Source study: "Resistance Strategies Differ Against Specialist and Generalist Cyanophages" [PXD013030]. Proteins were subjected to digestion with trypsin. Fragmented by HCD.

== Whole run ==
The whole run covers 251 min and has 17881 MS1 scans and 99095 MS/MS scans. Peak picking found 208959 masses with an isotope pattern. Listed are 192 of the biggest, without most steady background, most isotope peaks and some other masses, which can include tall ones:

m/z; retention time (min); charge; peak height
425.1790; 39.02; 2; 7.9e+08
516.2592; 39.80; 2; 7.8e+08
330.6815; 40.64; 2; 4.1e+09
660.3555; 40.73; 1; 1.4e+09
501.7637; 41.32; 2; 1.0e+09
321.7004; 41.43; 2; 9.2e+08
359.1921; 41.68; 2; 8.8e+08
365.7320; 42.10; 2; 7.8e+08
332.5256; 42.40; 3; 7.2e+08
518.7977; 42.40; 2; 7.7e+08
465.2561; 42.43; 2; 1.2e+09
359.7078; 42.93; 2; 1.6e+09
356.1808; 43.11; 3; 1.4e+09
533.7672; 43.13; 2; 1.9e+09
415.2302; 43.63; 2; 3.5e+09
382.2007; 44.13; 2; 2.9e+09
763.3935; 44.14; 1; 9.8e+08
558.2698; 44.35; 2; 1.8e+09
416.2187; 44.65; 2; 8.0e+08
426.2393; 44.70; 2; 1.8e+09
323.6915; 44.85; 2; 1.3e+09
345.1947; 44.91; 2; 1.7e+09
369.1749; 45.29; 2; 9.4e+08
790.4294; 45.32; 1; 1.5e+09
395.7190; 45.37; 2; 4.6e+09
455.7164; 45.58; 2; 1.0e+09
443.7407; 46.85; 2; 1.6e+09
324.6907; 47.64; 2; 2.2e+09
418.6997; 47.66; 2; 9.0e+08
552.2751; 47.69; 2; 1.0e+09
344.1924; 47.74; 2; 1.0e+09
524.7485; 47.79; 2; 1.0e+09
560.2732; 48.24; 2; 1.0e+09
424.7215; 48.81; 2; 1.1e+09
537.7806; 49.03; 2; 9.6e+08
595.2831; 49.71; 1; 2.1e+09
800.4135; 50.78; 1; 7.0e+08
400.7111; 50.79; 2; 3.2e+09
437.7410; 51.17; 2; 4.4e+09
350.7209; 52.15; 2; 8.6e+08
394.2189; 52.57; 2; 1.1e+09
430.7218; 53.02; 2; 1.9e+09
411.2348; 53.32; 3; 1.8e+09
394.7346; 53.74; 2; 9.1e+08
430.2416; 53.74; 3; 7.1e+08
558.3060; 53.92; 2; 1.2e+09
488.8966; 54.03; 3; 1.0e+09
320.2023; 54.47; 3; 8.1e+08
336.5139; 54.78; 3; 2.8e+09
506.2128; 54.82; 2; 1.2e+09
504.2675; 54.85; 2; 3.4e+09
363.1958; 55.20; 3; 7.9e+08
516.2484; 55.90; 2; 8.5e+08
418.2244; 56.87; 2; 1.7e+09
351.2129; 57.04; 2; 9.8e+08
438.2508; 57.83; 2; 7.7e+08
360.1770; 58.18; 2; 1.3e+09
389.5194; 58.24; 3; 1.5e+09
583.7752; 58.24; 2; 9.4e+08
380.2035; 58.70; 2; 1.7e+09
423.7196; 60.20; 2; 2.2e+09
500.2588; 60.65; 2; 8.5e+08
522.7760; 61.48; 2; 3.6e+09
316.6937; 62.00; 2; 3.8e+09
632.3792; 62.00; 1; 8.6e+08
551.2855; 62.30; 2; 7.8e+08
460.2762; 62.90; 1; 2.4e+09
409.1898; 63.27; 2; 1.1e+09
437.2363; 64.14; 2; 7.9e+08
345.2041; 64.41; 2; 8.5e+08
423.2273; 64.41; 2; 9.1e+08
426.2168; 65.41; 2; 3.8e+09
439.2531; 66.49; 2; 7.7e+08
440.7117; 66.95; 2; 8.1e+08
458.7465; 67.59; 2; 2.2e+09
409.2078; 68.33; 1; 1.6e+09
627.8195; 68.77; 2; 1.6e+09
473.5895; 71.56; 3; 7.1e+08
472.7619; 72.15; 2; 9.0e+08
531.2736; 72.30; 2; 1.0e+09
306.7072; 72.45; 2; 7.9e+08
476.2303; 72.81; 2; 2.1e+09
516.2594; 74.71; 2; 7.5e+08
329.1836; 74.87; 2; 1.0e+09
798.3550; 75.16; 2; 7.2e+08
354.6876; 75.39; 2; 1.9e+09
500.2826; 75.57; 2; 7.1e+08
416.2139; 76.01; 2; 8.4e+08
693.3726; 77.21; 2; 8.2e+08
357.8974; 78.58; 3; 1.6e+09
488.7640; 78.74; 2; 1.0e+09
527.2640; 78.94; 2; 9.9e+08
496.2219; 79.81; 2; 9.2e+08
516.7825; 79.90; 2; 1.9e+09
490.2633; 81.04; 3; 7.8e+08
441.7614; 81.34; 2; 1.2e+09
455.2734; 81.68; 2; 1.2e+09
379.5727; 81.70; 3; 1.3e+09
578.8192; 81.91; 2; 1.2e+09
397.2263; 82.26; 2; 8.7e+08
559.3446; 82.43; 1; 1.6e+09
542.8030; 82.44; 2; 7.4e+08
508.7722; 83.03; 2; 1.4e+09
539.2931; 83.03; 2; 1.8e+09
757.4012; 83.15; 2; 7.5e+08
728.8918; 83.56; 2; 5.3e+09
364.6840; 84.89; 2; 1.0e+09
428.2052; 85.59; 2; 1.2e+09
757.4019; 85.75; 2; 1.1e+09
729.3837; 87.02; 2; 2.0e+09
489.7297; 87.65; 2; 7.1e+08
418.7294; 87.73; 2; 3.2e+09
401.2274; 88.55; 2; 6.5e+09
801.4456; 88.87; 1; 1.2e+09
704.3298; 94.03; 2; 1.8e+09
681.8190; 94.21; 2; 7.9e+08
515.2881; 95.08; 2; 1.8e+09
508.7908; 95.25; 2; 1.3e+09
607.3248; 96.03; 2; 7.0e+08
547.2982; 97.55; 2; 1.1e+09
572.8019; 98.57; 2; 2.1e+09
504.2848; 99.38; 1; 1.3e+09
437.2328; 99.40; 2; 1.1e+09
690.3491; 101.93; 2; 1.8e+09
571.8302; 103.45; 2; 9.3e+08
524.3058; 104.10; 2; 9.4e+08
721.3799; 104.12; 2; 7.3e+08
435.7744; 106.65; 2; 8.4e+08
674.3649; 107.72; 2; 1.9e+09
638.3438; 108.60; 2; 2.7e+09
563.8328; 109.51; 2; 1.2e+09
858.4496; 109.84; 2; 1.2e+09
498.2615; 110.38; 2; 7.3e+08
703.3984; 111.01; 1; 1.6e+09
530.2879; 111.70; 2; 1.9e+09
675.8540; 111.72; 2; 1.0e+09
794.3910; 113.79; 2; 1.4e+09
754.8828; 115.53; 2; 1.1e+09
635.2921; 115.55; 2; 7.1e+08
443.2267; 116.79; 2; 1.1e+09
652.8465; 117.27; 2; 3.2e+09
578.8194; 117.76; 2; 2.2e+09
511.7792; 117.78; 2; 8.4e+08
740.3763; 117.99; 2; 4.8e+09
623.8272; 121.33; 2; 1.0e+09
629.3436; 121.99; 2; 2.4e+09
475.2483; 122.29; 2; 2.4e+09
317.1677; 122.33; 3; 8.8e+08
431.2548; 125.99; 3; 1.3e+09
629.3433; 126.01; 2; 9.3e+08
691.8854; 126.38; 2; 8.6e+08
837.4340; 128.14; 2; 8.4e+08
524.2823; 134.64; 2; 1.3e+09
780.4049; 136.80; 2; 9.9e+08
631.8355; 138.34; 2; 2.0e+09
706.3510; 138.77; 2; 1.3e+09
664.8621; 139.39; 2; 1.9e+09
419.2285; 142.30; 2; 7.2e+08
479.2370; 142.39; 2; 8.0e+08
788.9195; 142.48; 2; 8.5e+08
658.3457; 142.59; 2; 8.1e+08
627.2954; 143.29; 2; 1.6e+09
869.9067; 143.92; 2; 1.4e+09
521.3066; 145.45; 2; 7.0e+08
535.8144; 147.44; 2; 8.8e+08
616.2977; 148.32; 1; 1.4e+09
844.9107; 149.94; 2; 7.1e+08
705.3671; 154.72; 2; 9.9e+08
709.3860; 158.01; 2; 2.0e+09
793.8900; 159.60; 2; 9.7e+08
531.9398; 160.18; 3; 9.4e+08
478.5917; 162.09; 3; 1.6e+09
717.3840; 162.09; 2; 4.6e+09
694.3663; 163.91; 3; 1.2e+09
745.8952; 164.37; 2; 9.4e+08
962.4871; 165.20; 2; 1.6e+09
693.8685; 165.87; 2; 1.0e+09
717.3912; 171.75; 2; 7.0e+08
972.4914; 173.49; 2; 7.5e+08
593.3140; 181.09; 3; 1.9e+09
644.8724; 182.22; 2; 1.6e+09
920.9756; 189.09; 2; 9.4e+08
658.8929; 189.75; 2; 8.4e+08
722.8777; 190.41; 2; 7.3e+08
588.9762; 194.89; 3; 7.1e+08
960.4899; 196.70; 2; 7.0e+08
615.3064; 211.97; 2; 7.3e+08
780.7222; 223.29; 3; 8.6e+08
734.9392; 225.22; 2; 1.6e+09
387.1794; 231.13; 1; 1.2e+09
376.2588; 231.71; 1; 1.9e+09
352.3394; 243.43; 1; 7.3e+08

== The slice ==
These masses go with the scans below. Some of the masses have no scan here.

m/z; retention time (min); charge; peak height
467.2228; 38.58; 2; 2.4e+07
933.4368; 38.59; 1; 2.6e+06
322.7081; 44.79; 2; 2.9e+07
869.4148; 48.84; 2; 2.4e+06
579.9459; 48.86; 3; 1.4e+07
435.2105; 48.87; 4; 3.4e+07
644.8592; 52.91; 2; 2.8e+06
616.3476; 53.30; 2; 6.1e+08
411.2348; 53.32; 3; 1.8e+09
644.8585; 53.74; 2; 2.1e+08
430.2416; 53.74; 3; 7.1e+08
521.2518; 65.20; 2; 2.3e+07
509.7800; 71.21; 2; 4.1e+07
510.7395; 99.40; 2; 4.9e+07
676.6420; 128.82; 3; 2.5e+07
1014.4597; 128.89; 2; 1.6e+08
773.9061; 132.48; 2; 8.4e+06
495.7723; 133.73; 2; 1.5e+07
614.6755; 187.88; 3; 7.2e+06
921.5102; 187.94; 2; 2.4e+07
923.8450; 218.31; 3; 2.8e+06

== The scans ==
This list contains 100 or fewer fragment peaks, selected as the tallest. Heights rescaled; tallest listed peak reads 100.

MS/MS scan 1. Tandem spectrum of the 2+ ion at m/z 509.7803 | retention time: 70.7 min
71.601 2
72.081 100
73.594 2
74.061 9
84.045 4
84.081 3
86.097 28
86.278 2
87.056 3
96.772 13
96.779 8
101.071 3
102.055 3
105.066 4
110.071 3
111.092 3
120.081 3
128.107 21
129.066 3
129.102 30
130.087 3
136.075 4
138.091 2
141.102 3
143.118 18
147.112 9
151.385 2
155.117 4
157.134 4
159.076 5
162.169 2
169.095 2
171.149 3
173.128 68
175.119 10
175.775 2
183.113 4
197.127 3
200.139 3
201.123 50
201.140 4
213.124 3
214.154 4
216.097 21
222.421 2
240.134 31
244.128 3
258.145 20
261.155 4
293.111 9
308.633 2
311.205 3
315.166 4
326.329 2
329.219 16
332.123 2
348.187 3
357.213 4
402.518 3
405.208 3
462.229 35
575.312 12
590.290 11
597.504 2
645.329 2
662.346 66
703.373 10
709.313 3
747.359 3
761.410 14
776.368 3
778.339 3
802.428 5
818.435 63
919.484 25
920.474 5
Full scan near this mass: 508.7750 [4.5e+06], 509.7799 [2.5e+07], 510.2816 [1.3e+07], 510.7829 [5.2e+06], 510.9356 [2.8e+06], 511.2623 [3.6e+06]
Marked peaks: {"147.112": "y1 +K", "261.155": "y2 +N", "348.187": "y3 +S", "405.208": "y4 +G", "462.229": "y5 +G", "575.312": "y6 +L", "662.346": "y7 +S", "761.410": "y8 +V", "818.435": "y9 +G", "919.484": "y10 +T", "201.123": "b2 +VT", "258.145": "b3 +G", "357.213": "b4 +V", "129.102": "y1-H2O", "130.087": "y1-NH3", "244.128": "y2-NH3", "183.113": "b2-H2O", "240.134": "b3-H2O", "173.128": "a2", "329.219": "a4", "159.076": "internal-TG", "315.166": "internal-SLGG", "72.081": "V immonium", "74.061": "T immonium", "84.081": "K-NH3 immonium", "86.097": "L/I immonium", "87.056": "N immonium"}
Best match: VTGVSLGGSNK
Conf.: 0.99

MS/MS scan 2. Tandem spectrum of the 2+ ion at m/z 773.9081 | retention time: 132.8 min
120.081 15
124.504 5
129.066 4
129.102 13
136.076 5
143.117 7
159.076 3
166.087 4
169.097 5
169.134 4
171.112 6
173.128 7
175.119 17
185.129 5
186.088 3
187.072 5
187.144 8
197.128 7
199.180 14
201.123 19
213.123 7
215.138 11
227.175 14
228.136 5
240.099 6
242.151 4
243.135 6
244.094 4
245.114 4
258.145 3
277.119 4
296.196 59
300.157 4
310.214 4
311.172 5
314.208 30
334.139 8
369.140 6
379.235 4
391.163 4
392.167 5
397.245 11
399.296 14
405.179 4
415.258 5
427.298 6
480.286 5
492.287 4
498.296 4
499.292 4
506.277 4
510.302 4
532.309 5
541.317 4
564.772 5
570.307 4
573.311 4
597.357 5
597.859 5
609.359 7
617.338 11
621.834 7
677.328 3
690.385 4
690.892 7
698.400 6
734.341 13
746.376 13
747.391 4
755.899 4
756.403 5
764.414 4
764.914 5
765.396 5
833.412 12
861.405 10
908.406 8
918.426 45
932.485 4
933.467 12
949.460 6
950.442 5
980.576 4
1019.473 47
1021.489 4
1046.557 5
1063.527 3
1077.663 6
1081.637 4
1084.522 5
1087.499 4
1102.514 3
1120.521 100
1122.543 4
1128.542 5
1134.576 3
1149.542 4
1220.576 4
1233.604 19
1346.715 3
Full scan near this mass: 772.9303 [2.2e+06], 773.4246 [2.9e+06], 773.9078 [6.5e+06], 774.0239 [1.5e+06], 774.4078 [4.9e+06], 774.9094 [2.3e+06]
Marked peaks: {"175.119": "y1 +R", "617.338": "y5", "746.376": "y6 +E", "861.405": "y7 +D", "918.426": "y8 +G", "1019.473": "y9 +T", "1120.521": "y10 +T", "1233.604": "y11 +I", "201.123": "b2 +LS", "314.208": "b3 +L", "1102.514": "y10-H2O", "296.196": "b3-H2O", "1128.542": "b11-NH3", "173.128": "a2", "765.396": "precursor-NH3++", "159.076": "internal-TG", "187.144": "internal-IT-CO", "197.128": "internal-IT-H2O", "199.180": "internal-LI-CO", "215.138": "internal-IT", "227.175": "internal-LI", "228.136": "internal-NI"}
Best match: LSLITTGDESQNIR
Conf.: 0.99

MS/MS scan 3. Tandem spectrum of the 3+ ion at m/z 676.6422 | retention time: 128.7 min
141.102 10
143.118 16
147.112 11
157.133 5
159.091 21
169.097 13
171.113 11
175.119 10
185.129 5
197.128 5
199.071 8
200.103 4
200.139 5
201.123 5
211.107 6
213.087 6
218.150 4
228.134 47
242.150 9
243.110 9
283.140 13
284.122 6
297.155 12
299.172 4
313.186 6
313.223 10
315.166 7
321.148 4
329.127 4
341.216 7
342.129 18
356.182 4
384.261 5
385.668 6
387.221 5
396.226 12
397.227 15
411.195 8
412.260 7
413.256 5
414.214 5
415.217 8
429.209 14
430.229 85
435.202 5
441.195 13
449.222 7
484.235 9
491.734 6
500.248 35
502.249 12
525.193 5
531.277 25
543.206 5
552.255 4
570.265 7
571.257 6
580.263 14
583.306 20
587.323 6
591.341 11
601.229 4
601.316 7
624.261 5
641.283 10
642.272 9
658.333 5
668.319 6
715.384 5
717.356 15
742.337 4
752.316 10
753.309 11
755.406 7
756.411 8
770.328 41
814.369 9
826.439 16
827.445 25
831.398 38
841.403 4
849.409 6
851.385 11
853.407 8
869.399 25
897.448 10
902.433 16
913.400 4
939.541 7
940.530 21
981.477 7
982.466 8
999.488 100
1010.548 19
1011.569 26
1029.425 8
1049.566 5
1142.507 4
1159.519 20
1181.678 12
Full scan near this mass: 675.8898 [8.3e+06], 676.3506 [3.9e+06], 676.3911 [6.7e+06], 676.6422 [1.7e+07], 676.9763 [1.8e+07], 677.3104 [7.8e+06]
Marked peaks: {"147.112": "y1 +K", "430.229": "y4 +PGE", "531.277": "y5 +T", "717.356": "y6 +W", "831.398": "y7 +N", "902.433": "y8 +A", "999.488": "y9 +P", "500.248": "y9++", "1159.519": "y10 +C(cam)", "580.263": "y10++", "228.134": "b2 +VQ", "315.166": "b3 +S", "429.209": "b4 +N", "641.283": "b6 +PD", "770.328": "b7 +E", "869.399": "b8 +V", "1029.425": "b9 +C(cam)", "814.369": "y7-NH3", "981.477": "y9-H2O", "982.466": "y9-NH3", "491.734": "y9-NH3++", "571.257": "y10-H2O++", "211.107": "b2-NH3", "297.155": "b3-H2O", "411.195": "b4-H2O", "624.261": "b6-NH3", "752.316": "b7-H2O", "753.309": "b7-NH3", "851.385": "b8-H2O", "200.139": "a2", "742.337": "a7", "841.403": "a8", "141.102": "internal-PA-CO", "169.097": "internal-PA", "213.087": "internal-PD", "283.140": "internal-PAN", "284.122": "internal-PGE", "329.127": "internal-C(cam)PA", "342.129": "internal-PDE", "441.195": "internal-PDEV", "570.265": "internal-PANWT", "601.229": "internal-PDEVC(cam)", "159.091": "W immonium"}
Best match: VQSNPDEVC(cam)PANWTPGEK
Conf.: 0.99

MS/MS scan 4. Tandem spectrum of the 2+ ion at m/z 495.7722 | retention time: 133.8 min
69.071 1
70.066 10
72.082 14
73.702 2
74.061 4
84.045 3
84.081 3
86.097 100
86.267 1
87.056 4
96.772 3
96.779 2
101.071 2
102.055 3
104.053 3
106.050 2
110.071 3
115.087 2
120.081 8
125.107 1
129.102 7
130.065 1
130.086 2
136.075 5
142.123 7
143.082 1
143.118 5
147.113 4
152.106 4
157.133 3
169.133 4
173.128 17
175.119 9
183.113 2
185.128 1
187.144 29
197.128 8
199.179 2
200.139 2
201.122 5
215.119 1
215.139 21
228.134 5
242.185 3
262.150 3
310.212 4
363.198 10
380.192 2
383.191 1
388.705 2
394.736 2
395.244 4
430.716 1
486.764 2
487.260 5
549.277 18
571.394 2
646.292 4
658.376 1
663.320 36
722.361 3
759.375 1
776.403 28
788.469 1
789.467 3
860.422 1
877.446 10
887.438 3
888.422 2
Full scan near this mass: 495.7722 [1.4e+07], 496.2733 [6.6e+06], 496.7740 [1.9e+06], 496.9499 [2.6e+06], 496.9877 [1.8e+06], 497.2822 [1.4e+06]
Marked peaks: {"175.119": "y1 +R", "262.150": "y2 +S", "363.198": "y3 +T", "549.277": "y4 +W", "663.320": "y5 +N", "776.403": "y6 +I", "388.705": "y6++", "877.446": "y7 +T", "215.139": "b2 +LT", "646.292": "y5-NH3", "759.375": "y6-NH3", "380.192": "y6-NH3++", "860.422": "y7-NH3", "430.716": "y7-NH3++", "197.128": "b2-H2O", "310.212": "b3-H2O", "187.144": "a2", "486.764": "precursor-H2O++", "487.260": "precursor-NH3++", "200.139": "internal-IN-CO", "228.134": "internal-IN", "74.061": "T immonium", "86.097": "L/I immonium", "87.056": "N immonium"}
Best match: LTINWTSR
Conf.: 0.99

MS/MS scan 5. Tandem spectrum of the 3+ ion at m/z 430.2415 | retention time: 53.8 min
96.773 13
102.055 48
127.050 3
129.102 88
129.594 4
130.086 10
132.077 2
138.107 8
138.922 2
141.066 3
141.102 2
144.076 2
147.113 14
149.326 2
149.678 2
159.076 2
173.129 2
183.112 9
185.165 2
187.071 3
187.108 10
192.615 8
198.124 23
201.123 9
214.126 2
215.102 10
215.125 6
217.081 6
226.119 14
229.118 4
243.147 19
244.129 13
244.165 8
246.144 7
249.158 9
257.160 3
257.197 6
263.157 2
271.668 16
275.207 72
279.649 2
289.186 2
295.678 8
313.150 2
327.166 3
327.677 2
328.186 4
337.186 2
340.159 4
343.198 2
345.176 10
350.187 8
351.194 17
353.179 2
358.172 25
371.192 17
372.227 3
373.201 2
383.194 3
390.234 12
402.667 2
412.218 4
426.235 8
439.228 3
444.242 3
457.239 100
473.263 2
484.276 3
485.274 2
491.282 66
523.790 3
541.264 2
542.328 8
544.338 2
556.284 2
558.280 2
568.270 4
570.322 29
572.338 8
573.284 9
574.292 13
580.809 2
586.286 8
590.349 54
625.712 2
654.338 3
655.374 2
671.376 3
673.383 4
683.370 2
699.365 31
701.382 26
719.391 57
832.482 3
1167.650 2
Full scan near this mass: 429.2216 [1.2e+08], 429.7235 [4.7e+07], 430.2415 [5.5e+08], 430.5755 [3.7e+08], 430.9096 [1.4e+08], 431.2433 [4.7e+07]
Marked peaks: {"147.113": "y1 +K", "275.207": "y2 +K", "138.107": "y2++", "390.234": "y3 +D", "491.282": "y4 +T", "246.144": "y4++", "590.349": "y5 +V", "295.678": "y5++", "719.391": "y6 +E", "832.482": "y7 +I", "523.790": "y9++ +DV", "243.147": "b2 +(cam)-GK", "358.172": "b3 +D", "457.239": "b4 +V", "570.322": "b5 +I", "699.365": "b6 +E", "350.187": "b6++", "129.102": "y1-H2O", "130.086": "y1-NH3", "257.197": "y2-H2O", "129.594": "y2-NH3++", "372.227": "y3-H2O", "187.108": "y3-NH3++", "572.338": "y5-H2O", "701.382": "y6-H2O", "351.194": "y6-H2O++", "226.119": "b2-NH3", "340.159": "b3-H2O", "439.228": "b4-H2O", "542.328": "a5", "671.376": "a6", "173.129": "internal-VT-CO", "183.112": "internal-VT-H2O", "201.123": "internal-VT", "215.102": "internal-DV", "217.081": "internal-TD", "229.118": "internal-EV", "244.129": "internal-KD", "327.166": "internal-TDK-H2O", "328.186": "internal-DVI", "343.198": "internal-KDV", "345.176": "internal-TDK", "444.242": "internal-VTDK", "102.055": "E immonium"}
Best match: (cam)-GKDVIEVTDKK
Conf.: 0.55
Runners-up: GK(cam)DVIEVTDKK 0.15

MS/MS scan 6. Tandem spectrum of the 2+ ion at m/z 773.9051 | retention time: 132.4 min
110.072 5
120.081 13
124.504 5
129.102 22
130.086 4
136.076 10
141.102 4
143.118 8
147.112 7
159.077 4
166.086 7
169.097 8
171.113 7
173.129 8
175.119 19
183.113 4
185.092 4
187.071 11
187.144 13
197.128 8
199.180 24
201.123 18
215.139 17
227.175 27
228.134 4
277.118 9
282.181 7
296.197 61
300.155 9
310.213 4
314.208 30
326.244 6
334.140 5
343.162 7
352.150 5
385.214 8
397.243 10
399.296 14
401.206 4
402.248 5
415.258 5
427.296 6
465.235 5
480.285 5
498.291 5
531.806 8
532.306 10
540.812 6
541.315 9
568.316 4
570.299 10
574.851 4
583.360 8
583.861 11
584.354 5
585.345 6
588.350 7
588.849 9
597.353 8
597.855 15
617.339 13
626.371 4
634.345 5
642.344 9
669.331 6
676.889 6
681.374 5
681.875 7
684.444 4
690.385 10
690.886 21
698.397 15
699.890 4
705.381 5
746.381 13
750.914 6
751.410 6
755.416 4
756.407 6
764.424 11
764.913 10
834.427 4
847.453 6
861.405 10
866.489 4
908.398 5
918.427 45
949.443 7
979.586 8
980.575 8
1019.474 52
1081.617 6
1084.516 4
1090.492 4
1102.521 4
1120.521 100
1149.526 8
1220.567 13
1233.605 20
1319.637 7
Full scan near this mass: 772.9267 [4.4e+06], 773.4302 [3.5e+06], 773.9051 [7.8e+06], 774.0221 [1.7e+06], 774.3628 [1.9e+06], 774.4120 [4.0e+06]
Same precursor as scan 2 and at about the same time. Shared peaks include that scan's y1, y5, y6, y7, y8, y9, y10 and y11.
Marked peaks: {"175.119": "y1 +R", "402.248": "y3 +NI", "617.339": "y5 +SQ", "746.381": "y6 +E", "861.405": "y7 +D", "918.427": "y8 +G", "1019.474": "y9 +T", "1120.521": "y10 +T", "1233.605": "y11 +I", "201.123": "b2 +LS", "314.208": "b3 +L", "427.296": "b4 +I", "1102.521": "y10-H2O", "183.113": "b2-H2O", "296.197": "b3-H2O", "173.129": "a2", "399.296": "a4", "415.258": "internal-SLIT"}
Best match: LSLITTGDESQNIR
Conf.: 0.99

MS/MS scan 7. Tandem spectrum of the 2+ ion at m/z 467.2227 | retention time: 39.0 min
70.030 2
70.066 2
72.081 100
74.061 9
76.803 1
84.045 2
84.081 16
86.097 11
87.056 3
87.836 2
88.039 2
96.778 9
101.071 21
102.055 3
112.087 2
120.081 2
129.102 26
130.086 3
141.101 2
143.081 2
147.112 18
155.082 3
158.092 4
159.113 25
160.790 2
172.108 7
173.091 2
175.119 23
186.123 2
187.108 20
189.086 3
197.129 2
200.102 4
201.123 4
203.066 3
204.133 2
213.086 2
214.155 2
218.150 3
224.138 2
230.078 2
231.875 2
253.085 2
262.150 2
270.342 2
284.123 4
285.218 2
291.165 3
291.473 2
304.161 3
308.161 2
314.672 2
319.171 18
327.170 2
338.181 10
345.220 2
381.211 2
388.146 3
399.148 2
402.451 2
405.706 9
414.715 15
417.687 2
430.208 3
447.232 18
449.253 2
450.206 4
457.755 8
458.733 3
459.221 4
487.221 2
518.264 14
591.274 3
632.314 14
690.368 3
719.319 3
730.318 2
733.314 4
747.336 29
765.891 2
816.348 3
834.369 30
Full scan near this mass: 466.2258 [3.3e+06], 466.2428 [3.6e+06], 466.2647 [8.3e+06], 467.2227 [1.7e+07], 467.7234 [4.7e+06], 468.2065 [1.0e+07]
Marked peaks: {"175.119": "y1 +R", "262.150": "y2 +S", "319.171": "y3 +G", "447.232": "y4 +Q", "518.264": "y5 +A", "632.314": "y6 +N", "747.336": "y7 +D", "834.369": "y8 +S", "417.687": "y8++", "187.108": "b2 +VS", "487.221": "b5 +DNA", "158.092": "y1-NH3", "430.208": "y4-NH3", "730.318": "y7-NH3", "816.348": "y8-H2O", "284.123": "b3-H2O", "399.148": "b4-NH3", "159.113": "a2", "459.221": "a5", "172.108": "internal-AQ-CO", "200.102": "internal-AQ", "203.066": "internal-SD", "230.078": "internal-DN", "388.146": "internal-SDNA", "72.081": "V immonium", "84.045": "Q-NH3 immonium", "87.056": "N immonium", "88.039": "D immonium", "101.071": "Q immonium", "112.087": "R-NH3 immonium"}
Best match: VSDNAQGSR
Conf.: 0.99

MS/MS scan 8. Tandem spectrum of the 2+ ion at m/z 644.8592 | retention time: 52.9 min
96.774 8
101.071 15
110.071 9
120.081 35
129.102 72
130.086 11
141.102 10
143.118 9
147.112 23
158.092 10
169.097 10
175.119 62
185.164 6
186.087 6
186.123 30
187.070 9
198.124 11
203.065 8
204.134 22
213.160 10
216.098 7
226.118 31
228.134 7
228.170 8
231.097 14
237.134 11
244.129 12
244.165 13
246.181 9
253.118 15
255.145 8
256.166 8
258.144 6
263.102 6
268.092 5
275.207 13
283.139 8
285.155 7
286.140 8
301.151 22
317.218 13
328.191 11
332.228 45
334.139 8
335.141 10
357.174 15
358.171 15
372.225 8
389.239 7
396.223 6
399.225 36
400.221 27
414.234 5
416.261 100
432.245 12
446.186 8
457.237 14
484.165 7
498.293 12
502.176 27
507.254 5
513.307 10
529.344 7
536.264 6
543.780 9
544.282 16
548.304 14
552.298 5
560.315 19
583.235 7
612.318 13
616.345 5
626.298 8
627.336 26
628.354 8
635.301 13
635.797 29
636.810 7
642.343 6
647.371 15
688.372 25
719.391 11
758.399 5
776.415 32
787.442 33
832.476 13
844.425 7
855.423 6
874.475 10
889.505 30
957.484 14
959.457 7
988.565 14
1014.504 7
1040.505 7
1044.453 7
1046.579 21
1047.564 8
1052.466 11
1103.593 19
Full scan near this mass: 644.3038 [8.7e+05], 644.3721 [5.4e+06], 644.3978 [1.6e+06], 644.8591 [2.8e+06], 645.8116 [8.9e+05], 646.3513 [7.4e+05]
Marked peaks: {"147.112": "y1 +K", "332.228": "y2 +K(cam)", "548.304": "y4 +TD", "647.371": "y5 +V", "776.415": "y6 +E", "889.505": "y7 +I", "988.565": "y8 +V", "1103.593": "y9 +D", "552.298": "y9++", "616.345": "y10++ +K", "186.123": "b2 +GK", "301.151": "b3 +D", "400.221": "b4 +V", "513.307": "b5 +I", "642.343": "b6 +E", "957.484": "b9 +VTD", "129.102": "y1-H2O", "130.086": "y1-NH3", "758.399": "y6-H2O", "543.780": "y9-NH3++", "169.097": "b2-NH3", "283.139": "b3-H2O", "372.225": "a4"}
Best match: GKDVIEVTDK(cam)K
Conf.: 0.65
Runners-up: GKDVIEVTD(cam)KK 0.05

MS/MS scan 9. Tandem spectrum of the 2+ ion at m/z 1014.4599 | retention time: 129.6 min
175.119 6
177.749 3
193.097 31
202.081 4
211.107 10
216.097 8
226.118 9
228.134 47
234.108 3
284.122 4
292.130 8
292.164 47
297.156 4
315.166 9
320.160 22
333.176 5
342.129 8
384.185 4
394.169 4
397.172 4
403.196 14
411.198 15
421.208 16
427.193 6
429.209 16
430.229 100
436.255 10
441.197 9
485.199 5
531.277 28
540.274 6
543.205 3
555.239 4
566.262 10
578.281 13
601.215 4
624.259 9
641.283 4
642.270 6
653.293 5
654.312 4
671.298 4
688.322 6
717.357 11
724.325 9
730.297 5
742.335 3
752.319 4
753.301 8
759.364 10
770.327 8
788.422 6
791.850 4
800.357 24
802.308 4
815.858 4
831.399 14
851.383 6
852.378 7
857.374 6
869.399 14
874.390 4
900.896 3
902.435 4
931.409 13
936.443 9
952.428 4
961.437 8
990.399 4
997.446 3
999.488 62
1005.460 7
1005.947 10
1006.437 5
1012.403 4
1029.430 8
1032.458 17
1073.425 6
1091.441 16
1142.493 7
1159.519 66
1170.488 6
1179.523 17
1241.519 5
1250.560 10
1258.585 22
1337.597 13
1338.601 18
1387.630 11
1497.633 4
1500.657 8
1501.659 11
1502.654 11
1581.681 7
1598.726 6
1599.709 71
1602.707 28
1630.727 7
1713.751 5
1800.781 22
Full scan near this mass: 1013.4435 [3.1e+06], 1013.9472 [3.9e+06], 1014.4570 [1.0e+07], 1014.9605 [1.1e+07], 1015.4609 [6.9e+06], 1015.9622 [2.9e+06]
Same neutral mass as scan 3, in a different charge state. The peaks in common include that scan's b9, y4, y5, y6, y7, y8, y9 and y10.
Marked peaks: {"333.176": "y3 +GEK", "430.229": "y4 +P", "531.277": "y5 +T", "717.357": "y6 +W", "831.399": "y7 +N", "902.435": "y8 +A", "999.488": "y9 +P", "1159.519": "y10 +C(cam)", "1258.585": "y11 +V", "1387.630": "y12 +E", "1502.654": "y13 +D", "1599.709": "y14 +P", "800.357": "y14++", "1713.751": "y15 +N", "857.374": "y15++", "1800.781": "y16 +S", "900.896": "y16++", "228.134": "b2 +VQ", "315.166": "b3 +S", "429.209": "b4 +N", "641.283": "b6 +PD", "770.327": "b7 +E", "869.399": "b8 +V", "1029.430": "b9 +C(cam)", "1497.633": "b13", "1142.493": "y10-NH3", "791.850": "y14-NH3++", "211.107": "b2-NH3", "297.156": "b3-H2O", "411.198": "b4-H2O", "624.259": "b6-NH3", "752.319": "b7-H2O", "753.301": "b7-NH3", "851.383": "b8-H2O", "852.378": "b8-NH3", "1012.403": "b9-NH3", "742.335": "a7", "1005.460": "precursor-H2O++", "1005.947": "precursor-NH3++", "202.081": "internal-SN", "216.097": "internal-QS", "284.122": "internal-PGE", "342.129": "internal-PDE", "427.193": "internal-QSNP", "441.197": "internal-PDEV"}
Best match: VQSNPDEVC(cam)PANWTPGEK
Conf.: 0.99

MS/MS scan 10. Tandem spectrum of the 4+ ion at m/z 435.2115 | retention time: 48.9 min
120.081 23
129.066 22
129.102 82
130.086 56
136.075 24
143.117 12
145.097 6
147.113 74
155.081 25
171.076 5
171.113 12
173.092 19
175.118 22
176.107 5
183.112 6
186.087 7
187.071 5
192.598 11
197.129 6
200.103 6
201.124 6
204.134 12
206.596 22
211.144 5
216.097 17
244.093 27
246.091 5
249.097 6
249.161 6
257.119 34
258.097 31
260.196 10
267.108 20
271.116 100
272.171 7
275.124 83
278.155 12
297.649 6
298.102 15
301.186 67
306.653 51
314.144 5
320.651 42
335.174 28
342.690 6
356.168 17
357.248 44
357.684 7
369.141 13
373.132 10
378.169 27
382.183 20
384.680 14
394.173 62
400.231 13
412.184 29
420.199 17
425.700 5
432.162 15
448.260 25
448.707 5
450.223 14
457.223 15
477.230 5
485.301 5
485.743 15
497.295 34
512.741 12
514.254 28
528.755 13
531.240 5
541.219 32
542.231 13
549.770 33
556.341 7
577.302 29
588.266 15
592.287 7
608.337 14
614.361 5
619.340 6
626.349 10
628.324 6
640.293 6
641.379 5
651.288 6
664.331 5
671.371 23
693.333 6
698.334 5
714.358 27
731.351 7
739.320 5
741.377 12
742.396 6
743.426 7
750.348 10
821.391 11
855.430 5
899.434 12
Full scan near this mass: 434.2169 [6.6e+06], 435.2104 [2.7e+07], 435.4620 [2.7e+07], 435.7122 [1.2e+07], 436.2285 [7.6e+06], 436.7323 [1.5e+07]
Marked peaks: {"147.113": "y1 +K", "278.155": "y2 +M", "335.174": "y3 +G", "448.260": "y4 +L", "577.302": "y5 +E", "714.358": "y6 +H", "357.684": "y6++", "899.434": "y8 +GQ", "450.223": "y8++", "485.743": "y9++ +A", "514.254": "y10++ +G", "549.770": "y11++ +A", "275.124": "b2 +HH", "412.184": "b3 +H", "206.596": "b3++", "541.219": "b4 +E", "271.116": "b4++", "640.293": "b5 +V", "320.651": "b5++", "356.168": "b6++ +A", "384.680": "b7++ +G", "420.199": "b8++ +A", "448.707": "b9++ +G", "512.741": "b10++ +Q", "531.240": "b15+++", "129.102": "y1-H2O", "130.086": "y1-NH3", "477.230": "y9-NH3++", "394.173": "b3-H2O", "750.348": "b7-H2O", "129.066": "internal-AG", "143.117": "internal-VA-CO", "171.113": "internal-VA", "186.087": "internal-GQ", "200.103": "internal-AGA", "249.097": "internal-HE-H2O", "267.108": "internal-HE", "314.144": "internal-GAGQ"}
Best match: HHHEVAGAGQHELGMK
Conf.: 0.99

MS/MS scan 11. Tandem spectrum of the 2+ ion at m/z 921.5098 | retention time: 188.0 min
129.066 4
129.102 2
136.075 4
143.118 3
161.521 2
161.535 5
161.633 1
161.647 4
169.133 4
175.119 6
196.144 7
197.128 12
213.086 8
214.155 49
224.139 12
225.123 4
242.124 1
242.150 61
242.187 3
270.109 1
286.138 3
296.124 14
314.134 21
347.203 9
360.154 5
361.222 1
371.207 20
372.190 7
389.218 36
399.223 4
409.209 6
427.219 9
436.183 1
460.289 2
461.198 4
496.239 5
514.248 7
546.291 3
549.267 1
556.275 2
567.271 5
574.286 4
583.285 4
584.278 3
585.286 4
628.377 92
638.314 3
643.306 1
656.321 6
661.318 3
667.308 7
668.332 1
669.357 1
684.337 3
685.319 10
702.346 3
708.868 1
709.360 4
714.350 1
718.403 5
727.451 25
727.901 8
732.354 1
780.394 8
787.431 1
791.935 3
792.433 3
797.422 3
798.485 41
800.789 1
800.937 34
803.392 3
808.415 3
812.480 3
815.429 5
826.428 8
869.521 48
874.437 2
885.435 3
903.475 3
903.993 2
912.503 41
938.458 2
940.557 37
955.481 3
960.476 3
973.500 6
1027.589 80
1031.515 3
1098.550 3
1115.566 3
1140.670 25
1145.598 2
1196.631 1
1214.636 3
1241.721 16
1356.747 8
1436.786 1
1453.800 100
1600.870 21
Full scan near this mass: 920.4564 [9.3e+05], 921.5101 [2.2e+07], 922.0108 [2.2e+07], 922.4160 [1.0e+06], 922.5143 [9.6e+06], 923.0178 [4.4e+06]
Marked peaks: {"175.119": "y1 +R", "347.203": "y3 +TA", "460.289": "y4 +I", "628.377": "y6 +PA", "727.451": "y7 +V", "798.485": "y8 +A", "869.521": "y9 +A", "940.557": "y10 +A", "1027.589": "y11 +S", "1140.670": "y12 +L", "1241.721": "y13 +T", "1356.747": "y14 +D", "1453.800": "y15 +P", "1600.870": "y16 +F", "800.937": "y16++", "242.150": "b2 +QI", "389.218": "b3 +F", "702.346": "b6 +PDT", "815.429": "b7 +L", "973.500": "b9 +SA", "1115.566": "b11 +AA", "1214.636": "b12 +V", "1436.786": "y15-NH3", "718.403": "y15-H2O++", "791.935": "y16-H2O++", "224.139": "b2-H2O", "225.123": "b2-NH3", "371.207": "b3-H2O", "372.190": "b3-NH3", "583.285": "b5-H2O", "684.337": "b6-H2O", "685.319": "b6-NH3", "797.422": "b7-H2O", "885.435": "b8-NH3", "955.481": "b9-H2O", "1098.550": "b11-NH3", "1196.631": "b12-H2O", "214.155": "a2", "361.222": "a3", "787.431": "a7", "912.503": "precursor-H2O++", "169.133": "internal-VP-CO", "197.128": "internal-VP", "213.086": "internal-PD", "296.124": "internal-PDT-H2O", "314.134": "internal-PDT", "360.154": "internal-FPD", "427.219": "internal-PDTL", "514.248": "internal-PDTLS", "585.286": "internal-PDTLSA", "792.433": "y16-H2O++ isotope"}
Best match: QIFPDTLSAAAVPAITAR
Conf.: 0.99

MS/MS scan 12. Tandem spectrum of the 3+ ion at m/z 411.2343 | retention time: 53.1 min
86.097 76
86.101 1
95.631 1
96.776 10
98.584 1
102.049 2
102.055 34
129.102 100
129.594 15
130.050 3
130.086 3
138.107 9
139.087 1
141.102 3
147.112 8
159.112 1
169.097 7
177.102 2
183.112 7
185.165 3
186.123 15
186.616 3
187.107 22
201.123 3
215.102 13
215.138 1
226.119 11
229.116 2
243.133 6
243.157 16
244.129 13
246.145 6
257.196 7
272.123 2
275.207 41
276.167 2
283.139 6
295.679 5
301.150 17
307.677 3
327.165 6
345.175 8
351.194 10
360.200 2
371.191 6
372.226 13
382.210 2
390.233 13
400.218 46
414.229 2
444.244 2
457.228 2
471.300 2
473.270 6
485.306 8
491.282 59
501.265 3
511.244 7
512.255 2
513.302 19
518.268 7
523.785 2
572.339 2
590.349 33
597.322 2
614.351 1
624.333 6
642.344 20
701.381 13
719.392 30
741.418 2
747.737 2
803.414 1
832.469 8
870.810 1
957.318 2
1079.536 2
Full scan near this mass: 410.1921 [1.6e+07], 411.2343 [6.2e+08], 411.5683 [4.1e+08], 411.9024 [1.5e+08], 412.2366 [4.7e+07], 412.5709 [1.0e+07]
Marked peaks: {"147.112": "y1 +K", "275.207": "y2 +K", "138.107": "y2++", "390.233": "y3 +D", "491.282": "y4 +T", "246.145": "y4++", "590.349": "y5 +V", "295.679": "y5++", "719.392": "y6 +E", "360.200": "y6++", "832.469": "y7 +I", "523.785": "y9++ +DV", "186.123": "b2 +GK", "301.150": "b3 +D", "400.218": "b4 +V", "513.302": "b5 +I", "642.344": "b6 +E", "741.418": "b7 +V", "129.102": "y1-H2O", "130.086": "y1-NH3", "257.196": "y2-H2O", "129.594": "y2-NH3++", "372.226": "y3-H2O", "186.616": "y3-H2O++", "187.107": "y3-NH3++", "473.270": "y4-H2O", "572.339": "y5-H2O", "701.381": "y6-H2O", "351.194": "y6-H2O++", "169.097": "b2-NH3", "283.139": "b3-H2O", "382.210": "b4-H2O", "624.333": "b6-H2O", "485.306": "a5", "614.351": "a6", "183.112": "internal-VT-H2O", "201.123": "internal-VT", "215.102": "internal-DV", "215.138": "internal-IE-CO", "229.116": "internal-EV", "243.133": "internal-IE", "244.129": "internal-KD", "327.165": "internal-TDK-H2O", "345.175": "internal-TDK", "444.244": "internal-VTDK", "457.228": "internal-DVIE", "86.097": "L/I immonium", "102.055": "E immonium"}
Best match: GKDVIEVTDKK
Conf.: 0.99

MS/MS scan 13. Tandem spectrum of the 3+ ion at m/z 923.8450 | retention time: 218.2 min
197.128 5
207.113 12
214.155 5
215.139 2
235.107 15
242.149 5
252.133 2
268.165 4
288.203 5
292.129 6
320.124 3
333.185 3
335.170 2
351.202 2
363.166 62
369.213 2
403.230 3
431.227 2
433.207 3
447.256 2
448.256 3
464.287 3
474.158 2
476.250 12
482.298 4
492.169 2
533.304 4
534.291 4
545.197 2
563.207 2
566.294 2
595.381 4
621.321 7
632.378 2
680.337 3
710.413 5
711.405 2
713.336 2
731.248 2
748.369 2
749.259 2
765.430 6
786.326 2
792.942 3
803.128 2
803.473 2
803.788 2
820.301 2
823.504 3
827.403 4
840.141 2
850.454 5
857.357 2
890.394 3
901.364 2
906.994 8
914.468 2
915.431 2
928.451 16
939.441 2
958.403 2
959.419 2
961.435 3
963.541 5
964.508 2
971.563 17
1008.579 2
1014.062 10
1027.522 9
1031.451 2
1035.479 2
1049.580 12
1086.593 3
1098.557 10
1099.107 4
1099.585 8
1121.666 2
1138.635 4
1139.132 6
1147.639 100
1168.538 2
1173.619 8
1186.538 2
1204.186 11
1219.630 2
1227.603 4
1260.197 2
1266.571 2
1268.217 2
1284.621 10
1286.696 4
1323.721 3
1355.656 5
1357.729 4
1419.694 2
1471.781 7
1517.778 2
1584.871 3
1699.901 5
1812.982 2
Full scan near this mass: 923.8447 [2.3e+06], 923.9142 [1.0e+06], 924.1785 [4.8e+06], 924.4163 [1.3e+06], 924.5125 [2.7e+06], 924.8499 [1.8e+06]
Marked peaks: {"333.185": "y3 +GTR", "533.304": "y5 +TV", "632.378": "y6 +V", "971.563": "y9 +PNK", "1086.593": "y10 +D", "1173.619": "y11 +S", "1286.696": "y12 +I", "1357.729": "y13 +A", "1471.781": "y14 +N", "1584.871": "y15 +I", "792.942": "y15++", "1699.901": "y16 +D", "850.454": "y16++", "1812.982": "y17 +I", "906.994": "y17++", "963.541": "y18++ +L", "1014.062": "y19++ +T", "1049.580": "y20++ +A", "1099.107": "y21++ +V", "1147.639": "y22++ +P", "1204.186": "y23++ +L", "803.128": "y23+++", "1268.217": "y24++ +Q", "235.107": "b2 +AY", "363.166": "b3 +Q", "476.250": "b4 +L", "1138.635": "y22-H2O++", "1139.132": "y22-NH3++", "207.113": "a2", "335.170": "a3", "448.256": "a4", "197.128": "internal-PV", "214.155": "internal-QL-CO", "215.139": "internal-TL", "242.149": "internal-QL", "268.165": "internal-PVA", "292.129": "internal-YQ", "369.213": "internal-PVAT", "482.298": "internal-PVATL", "595.381": "internal-PVATLI"}
Best match: AYQLPVATLIDINAISDPNKVTVGTR
Conf.: 0.99

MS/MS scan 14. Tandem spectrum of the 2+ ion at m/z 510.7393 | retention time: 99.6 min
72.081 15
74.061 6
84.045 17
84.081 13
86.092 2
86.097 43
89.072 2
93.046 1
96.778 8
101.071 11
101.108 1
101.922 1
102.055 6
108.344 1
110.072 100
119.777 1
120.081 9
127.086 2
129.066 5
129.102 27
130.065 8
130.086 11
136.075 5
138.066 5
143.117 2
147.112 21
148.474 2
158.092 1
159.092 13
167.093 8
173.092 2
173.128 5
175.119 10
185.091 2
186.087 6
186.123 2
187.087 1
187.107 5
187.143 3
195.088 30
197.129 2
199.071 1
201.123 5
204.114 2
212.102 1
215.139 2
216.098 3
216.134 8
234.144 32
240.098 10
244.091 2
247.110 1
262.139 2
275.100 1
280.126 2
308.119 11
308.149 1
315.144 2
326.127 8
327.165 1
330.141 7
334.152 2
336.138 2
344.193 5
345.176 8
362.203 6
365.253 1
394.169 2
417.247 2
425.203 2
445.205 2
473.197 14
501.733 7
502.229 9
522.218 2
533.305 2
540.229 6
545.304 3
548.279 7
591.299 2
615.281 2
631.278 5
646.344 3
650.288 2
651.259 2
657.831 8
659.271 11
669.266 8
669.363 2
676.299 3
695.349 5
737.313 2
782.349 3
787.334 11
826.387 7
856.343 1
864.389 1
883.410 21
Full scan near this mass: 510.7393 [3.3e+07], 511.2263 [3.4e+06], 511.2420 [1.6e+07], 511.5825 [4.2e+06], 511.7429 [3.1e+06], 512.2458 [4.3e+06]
Marked peaks: {"147.112": "y1 +K", "234.144": "y2 +S", "362.203": "y3 +Q", "548.279": "y4 +W", "695.349": "y5 +F", "826.387": "y6 +M", "883.410": "y7 +G", "195.088": "b2 +HG", "326.127": "b3 +M", "473.197": "b4 +F", "659.271": "b5 +W", "330.141": "b5++", "787.334": "b6 +Q", "394.169": "b6++", "129.102": "y1-H2O", "130.086": "y1-NH3", "216.134": "y2-H2O", "344.193": "y3-H2O", "345.176": "y3-NH3", "308.119": "b3-H2O", "167.093": "a2", "631.278": "a5", "501.733": "precursor-H2O++", "502.229": "precursor-NH3++", "216.098": "internal-QS", "315.144": "internal-WQ", "334.152": "internal-FW", "336.138": "internal-GMF", "522.218": "internal-GMFW", "84.045": "Q-NH3 immonium", "84.081": "K-NH3 immonium", "101.071": "Q immonium", "101.108": "K immonium", "110.072": "H immonium", "120.081": "F immonium", "159.092": "W immonium"}
Best match: HGMFWQSK
Conf.: 0.99

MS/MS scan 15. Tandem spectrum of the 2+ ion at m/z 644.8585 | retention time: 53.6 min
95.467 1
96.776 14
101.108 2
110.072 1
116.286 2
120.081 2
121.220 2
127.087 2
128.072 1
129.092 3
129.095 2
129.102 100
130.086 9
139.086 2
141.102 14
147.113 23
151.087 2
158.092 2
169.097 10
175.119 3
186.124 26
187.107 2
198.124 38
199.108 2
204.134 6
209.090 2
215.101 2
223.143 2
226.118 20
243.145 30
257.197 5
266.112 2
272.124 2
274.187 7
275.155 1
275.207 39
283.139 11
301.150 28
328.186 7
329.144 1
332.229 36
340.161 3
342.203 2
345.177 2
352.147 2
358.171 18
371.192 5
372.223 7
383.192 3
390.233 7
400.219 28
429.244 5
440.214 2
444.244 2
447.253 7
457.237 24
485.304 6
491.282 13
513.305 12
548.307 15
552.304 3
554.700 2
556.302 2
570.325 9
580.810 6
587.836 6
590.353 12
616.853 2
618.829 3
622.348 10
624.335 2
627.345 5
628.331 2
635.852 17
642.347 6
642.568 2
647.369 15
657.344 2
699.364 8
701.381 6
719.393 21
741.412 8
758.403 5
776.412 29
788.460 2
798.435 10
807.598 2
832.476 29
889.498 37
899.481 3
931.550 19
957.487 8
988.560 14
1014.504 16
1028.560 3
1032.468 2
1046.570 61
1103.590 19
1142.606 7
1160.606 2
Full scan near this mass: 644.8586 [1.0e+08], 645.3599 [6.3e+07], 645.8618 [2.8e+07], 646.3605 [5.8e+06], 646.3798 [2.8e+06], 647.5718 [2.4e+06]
Compared with scan 12, this peptide measures about 57.02 Da heavier. Recurring here: scan 12's y1, y2, y3, y4, y5, y6 and y7. Moved by the same mass: that scan's b2 to 243.145, b3 to 358.171, b4 to 457.237, b5 to 570.325, b6 to 699.364.
Marked peaks: {"147.113": "y1 +K", "275.207": "y2 +K", "390.233": "y3 +D", "491.282": "y4 +T", "590.353": "y5 +V", "719.393": "y6 +E", "832.476": "y7 +I", "931.550": "y8 +V", "1046.570": "y9 +D", "587.836": "y10++ +K", "243.145": "b2 +(cam)-GK", "358.171": "b3 +D", "457.237": "b4 +V", "570.325": "b5 +I", "699.364": "b6 +E", "798.435": "b7 +V", "899.481": "b8 +T", "1014.504": "b9 +D", "1142.606": "b10 +K", "129.102": "y1-H2O", "130.086": "y1-NH3", "257.197": "y2-H2O", "372.223": "y3-H2O", "701.381": "y6-H2O", "1028.560": "y9-H2O", "226.118": "b2-NH3", "340.161": "b3-H2O", "440.214": "b4-NH3", "429.244": "a4", "635.852": "precursor-H2O++", "187.107": "internal-DV-CO", "215.101": "internal-DV", "328.186": "internal-DVI", "342.203": "internal-VIE", "345.177": "internal-TDK", "444.244": "internal-VTDK", "101.108": "K immonium"}
Best match: (cam)-GKDVIEVTDKK
Conf.: 0.55
Runners-up: GK(cam)DVIEVTDKK 0.10

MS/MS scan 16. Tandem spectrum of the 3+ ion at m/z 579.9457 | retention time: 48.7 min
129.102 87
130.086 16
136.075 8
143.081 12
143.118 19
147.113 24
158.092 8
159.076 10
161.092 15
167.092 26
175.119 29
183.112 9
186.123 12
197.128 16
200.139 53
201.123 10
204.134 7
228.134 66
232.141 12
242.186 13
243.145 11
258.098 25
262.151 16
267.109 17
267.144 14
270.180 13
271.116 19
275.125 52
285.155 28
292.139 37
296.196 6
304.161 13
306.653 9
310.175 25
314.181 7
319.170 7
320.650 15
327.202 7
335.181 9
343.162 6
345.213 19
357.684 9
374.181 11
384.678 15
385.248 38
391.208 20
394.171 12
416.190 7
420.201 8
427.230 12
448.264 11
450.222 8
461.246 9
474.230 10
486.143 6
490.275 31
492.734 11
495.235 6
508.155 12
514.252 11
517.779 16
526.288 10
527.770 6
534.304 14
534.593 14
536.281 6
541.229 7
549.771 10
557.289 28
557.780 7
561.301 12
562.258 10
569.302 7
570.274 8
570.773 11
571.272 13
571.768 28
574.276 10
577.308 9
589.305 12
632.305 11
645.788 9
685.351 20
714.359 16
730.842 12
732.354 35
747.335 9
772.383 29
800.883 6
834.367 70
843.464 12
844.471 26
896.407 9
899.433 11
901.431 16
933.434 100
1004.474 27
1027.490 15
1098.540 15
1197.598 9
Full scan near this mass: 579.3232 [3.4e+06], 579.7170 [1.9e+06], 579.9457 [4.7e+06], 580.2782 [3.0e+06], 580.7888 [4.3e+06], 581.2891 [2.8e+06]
The same neutral mass as scan 10, at another charge and at about the same time. Recurring here: that scan's y4, y5, y6, y6++, y8, y8++, y10++ and y11++.
Marked peaks: {"147.113": "y1 +K", "448.264": "y4 +LGM", "577.308": "y5 +E", "714.359": "y6 +H", "357.684": "y6++", "899.433": "y8 +GQ", "450.222": "y8++", "1027.490": "y10 +GA", "514.252": "y10++", "1098.540": "y11 +A", "549.771": "y11++", "1197.598": "y12 +V", "732.354": "y14++ +HE", "800.883": "y15++ +H", "275.125": "b2 +HH", "541.229": "b4 +HE", "271.116": "b4++", "320.650": "b5++ +V", "384.678": "b7++ +AG", "420.201": "b8++ +A", "896.407": "b9 +G", "645.788": "b12++ +QHE", "730.842": "b14++ +LG", "129.102": "y1-H2O", "130.086": "y1-NH3", "394.171": "b3-H2O", "574.276": "precursor-NH3+++", "228.134": "internal-VAG"}
Best match: HHHEVAGAGQHELGMK
Conf.: 0.99

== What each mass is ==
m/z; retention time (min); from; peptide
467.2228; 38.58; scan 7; VSDNAQGSR
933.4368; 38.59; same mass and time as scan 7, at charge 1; VSDNAQGSR
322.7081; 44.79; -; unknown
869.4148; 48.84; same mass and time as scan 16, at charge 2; HHHEVAGAGQHELGMK
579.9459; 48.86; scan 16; HHHEVAGAGQHELGMK
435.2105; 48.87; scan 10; HHHEVAGAGQHELGMK
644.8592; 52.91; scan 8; GKDVIEVTDK(cam)K (uncertain)
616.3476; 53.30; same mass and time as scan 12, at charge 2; GKDVIEVTDKK
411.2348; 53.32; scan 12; GKDVIEVTDKK
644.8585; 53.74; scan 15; (cam)-GKDVIEVTDKK (uncertain)
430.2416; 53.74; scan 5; (cam)-GKDVIEVTDKK (uncertain)
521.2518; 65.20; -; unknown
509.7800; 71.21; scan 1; VTGVSLGGSNK
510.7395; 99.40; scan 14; HGMFWQSK
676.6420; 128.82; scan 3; VQSNPDEVC(cam)PANWTPGEK
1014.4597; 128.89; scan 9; VQSNPDEVC(cam)PANWTPGEK
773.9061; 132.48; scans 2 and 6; LSLITTGDESQNIR
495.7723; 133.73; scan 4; LTINWTSR
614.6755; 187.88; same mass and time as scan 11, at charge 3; QIFPDTLSAAAVPAITAR
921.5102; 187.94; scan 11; QIFPDTLSAAAVPAITAR
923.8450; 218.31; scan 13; AYQLPVATLIDINAISDPNKVTVGTR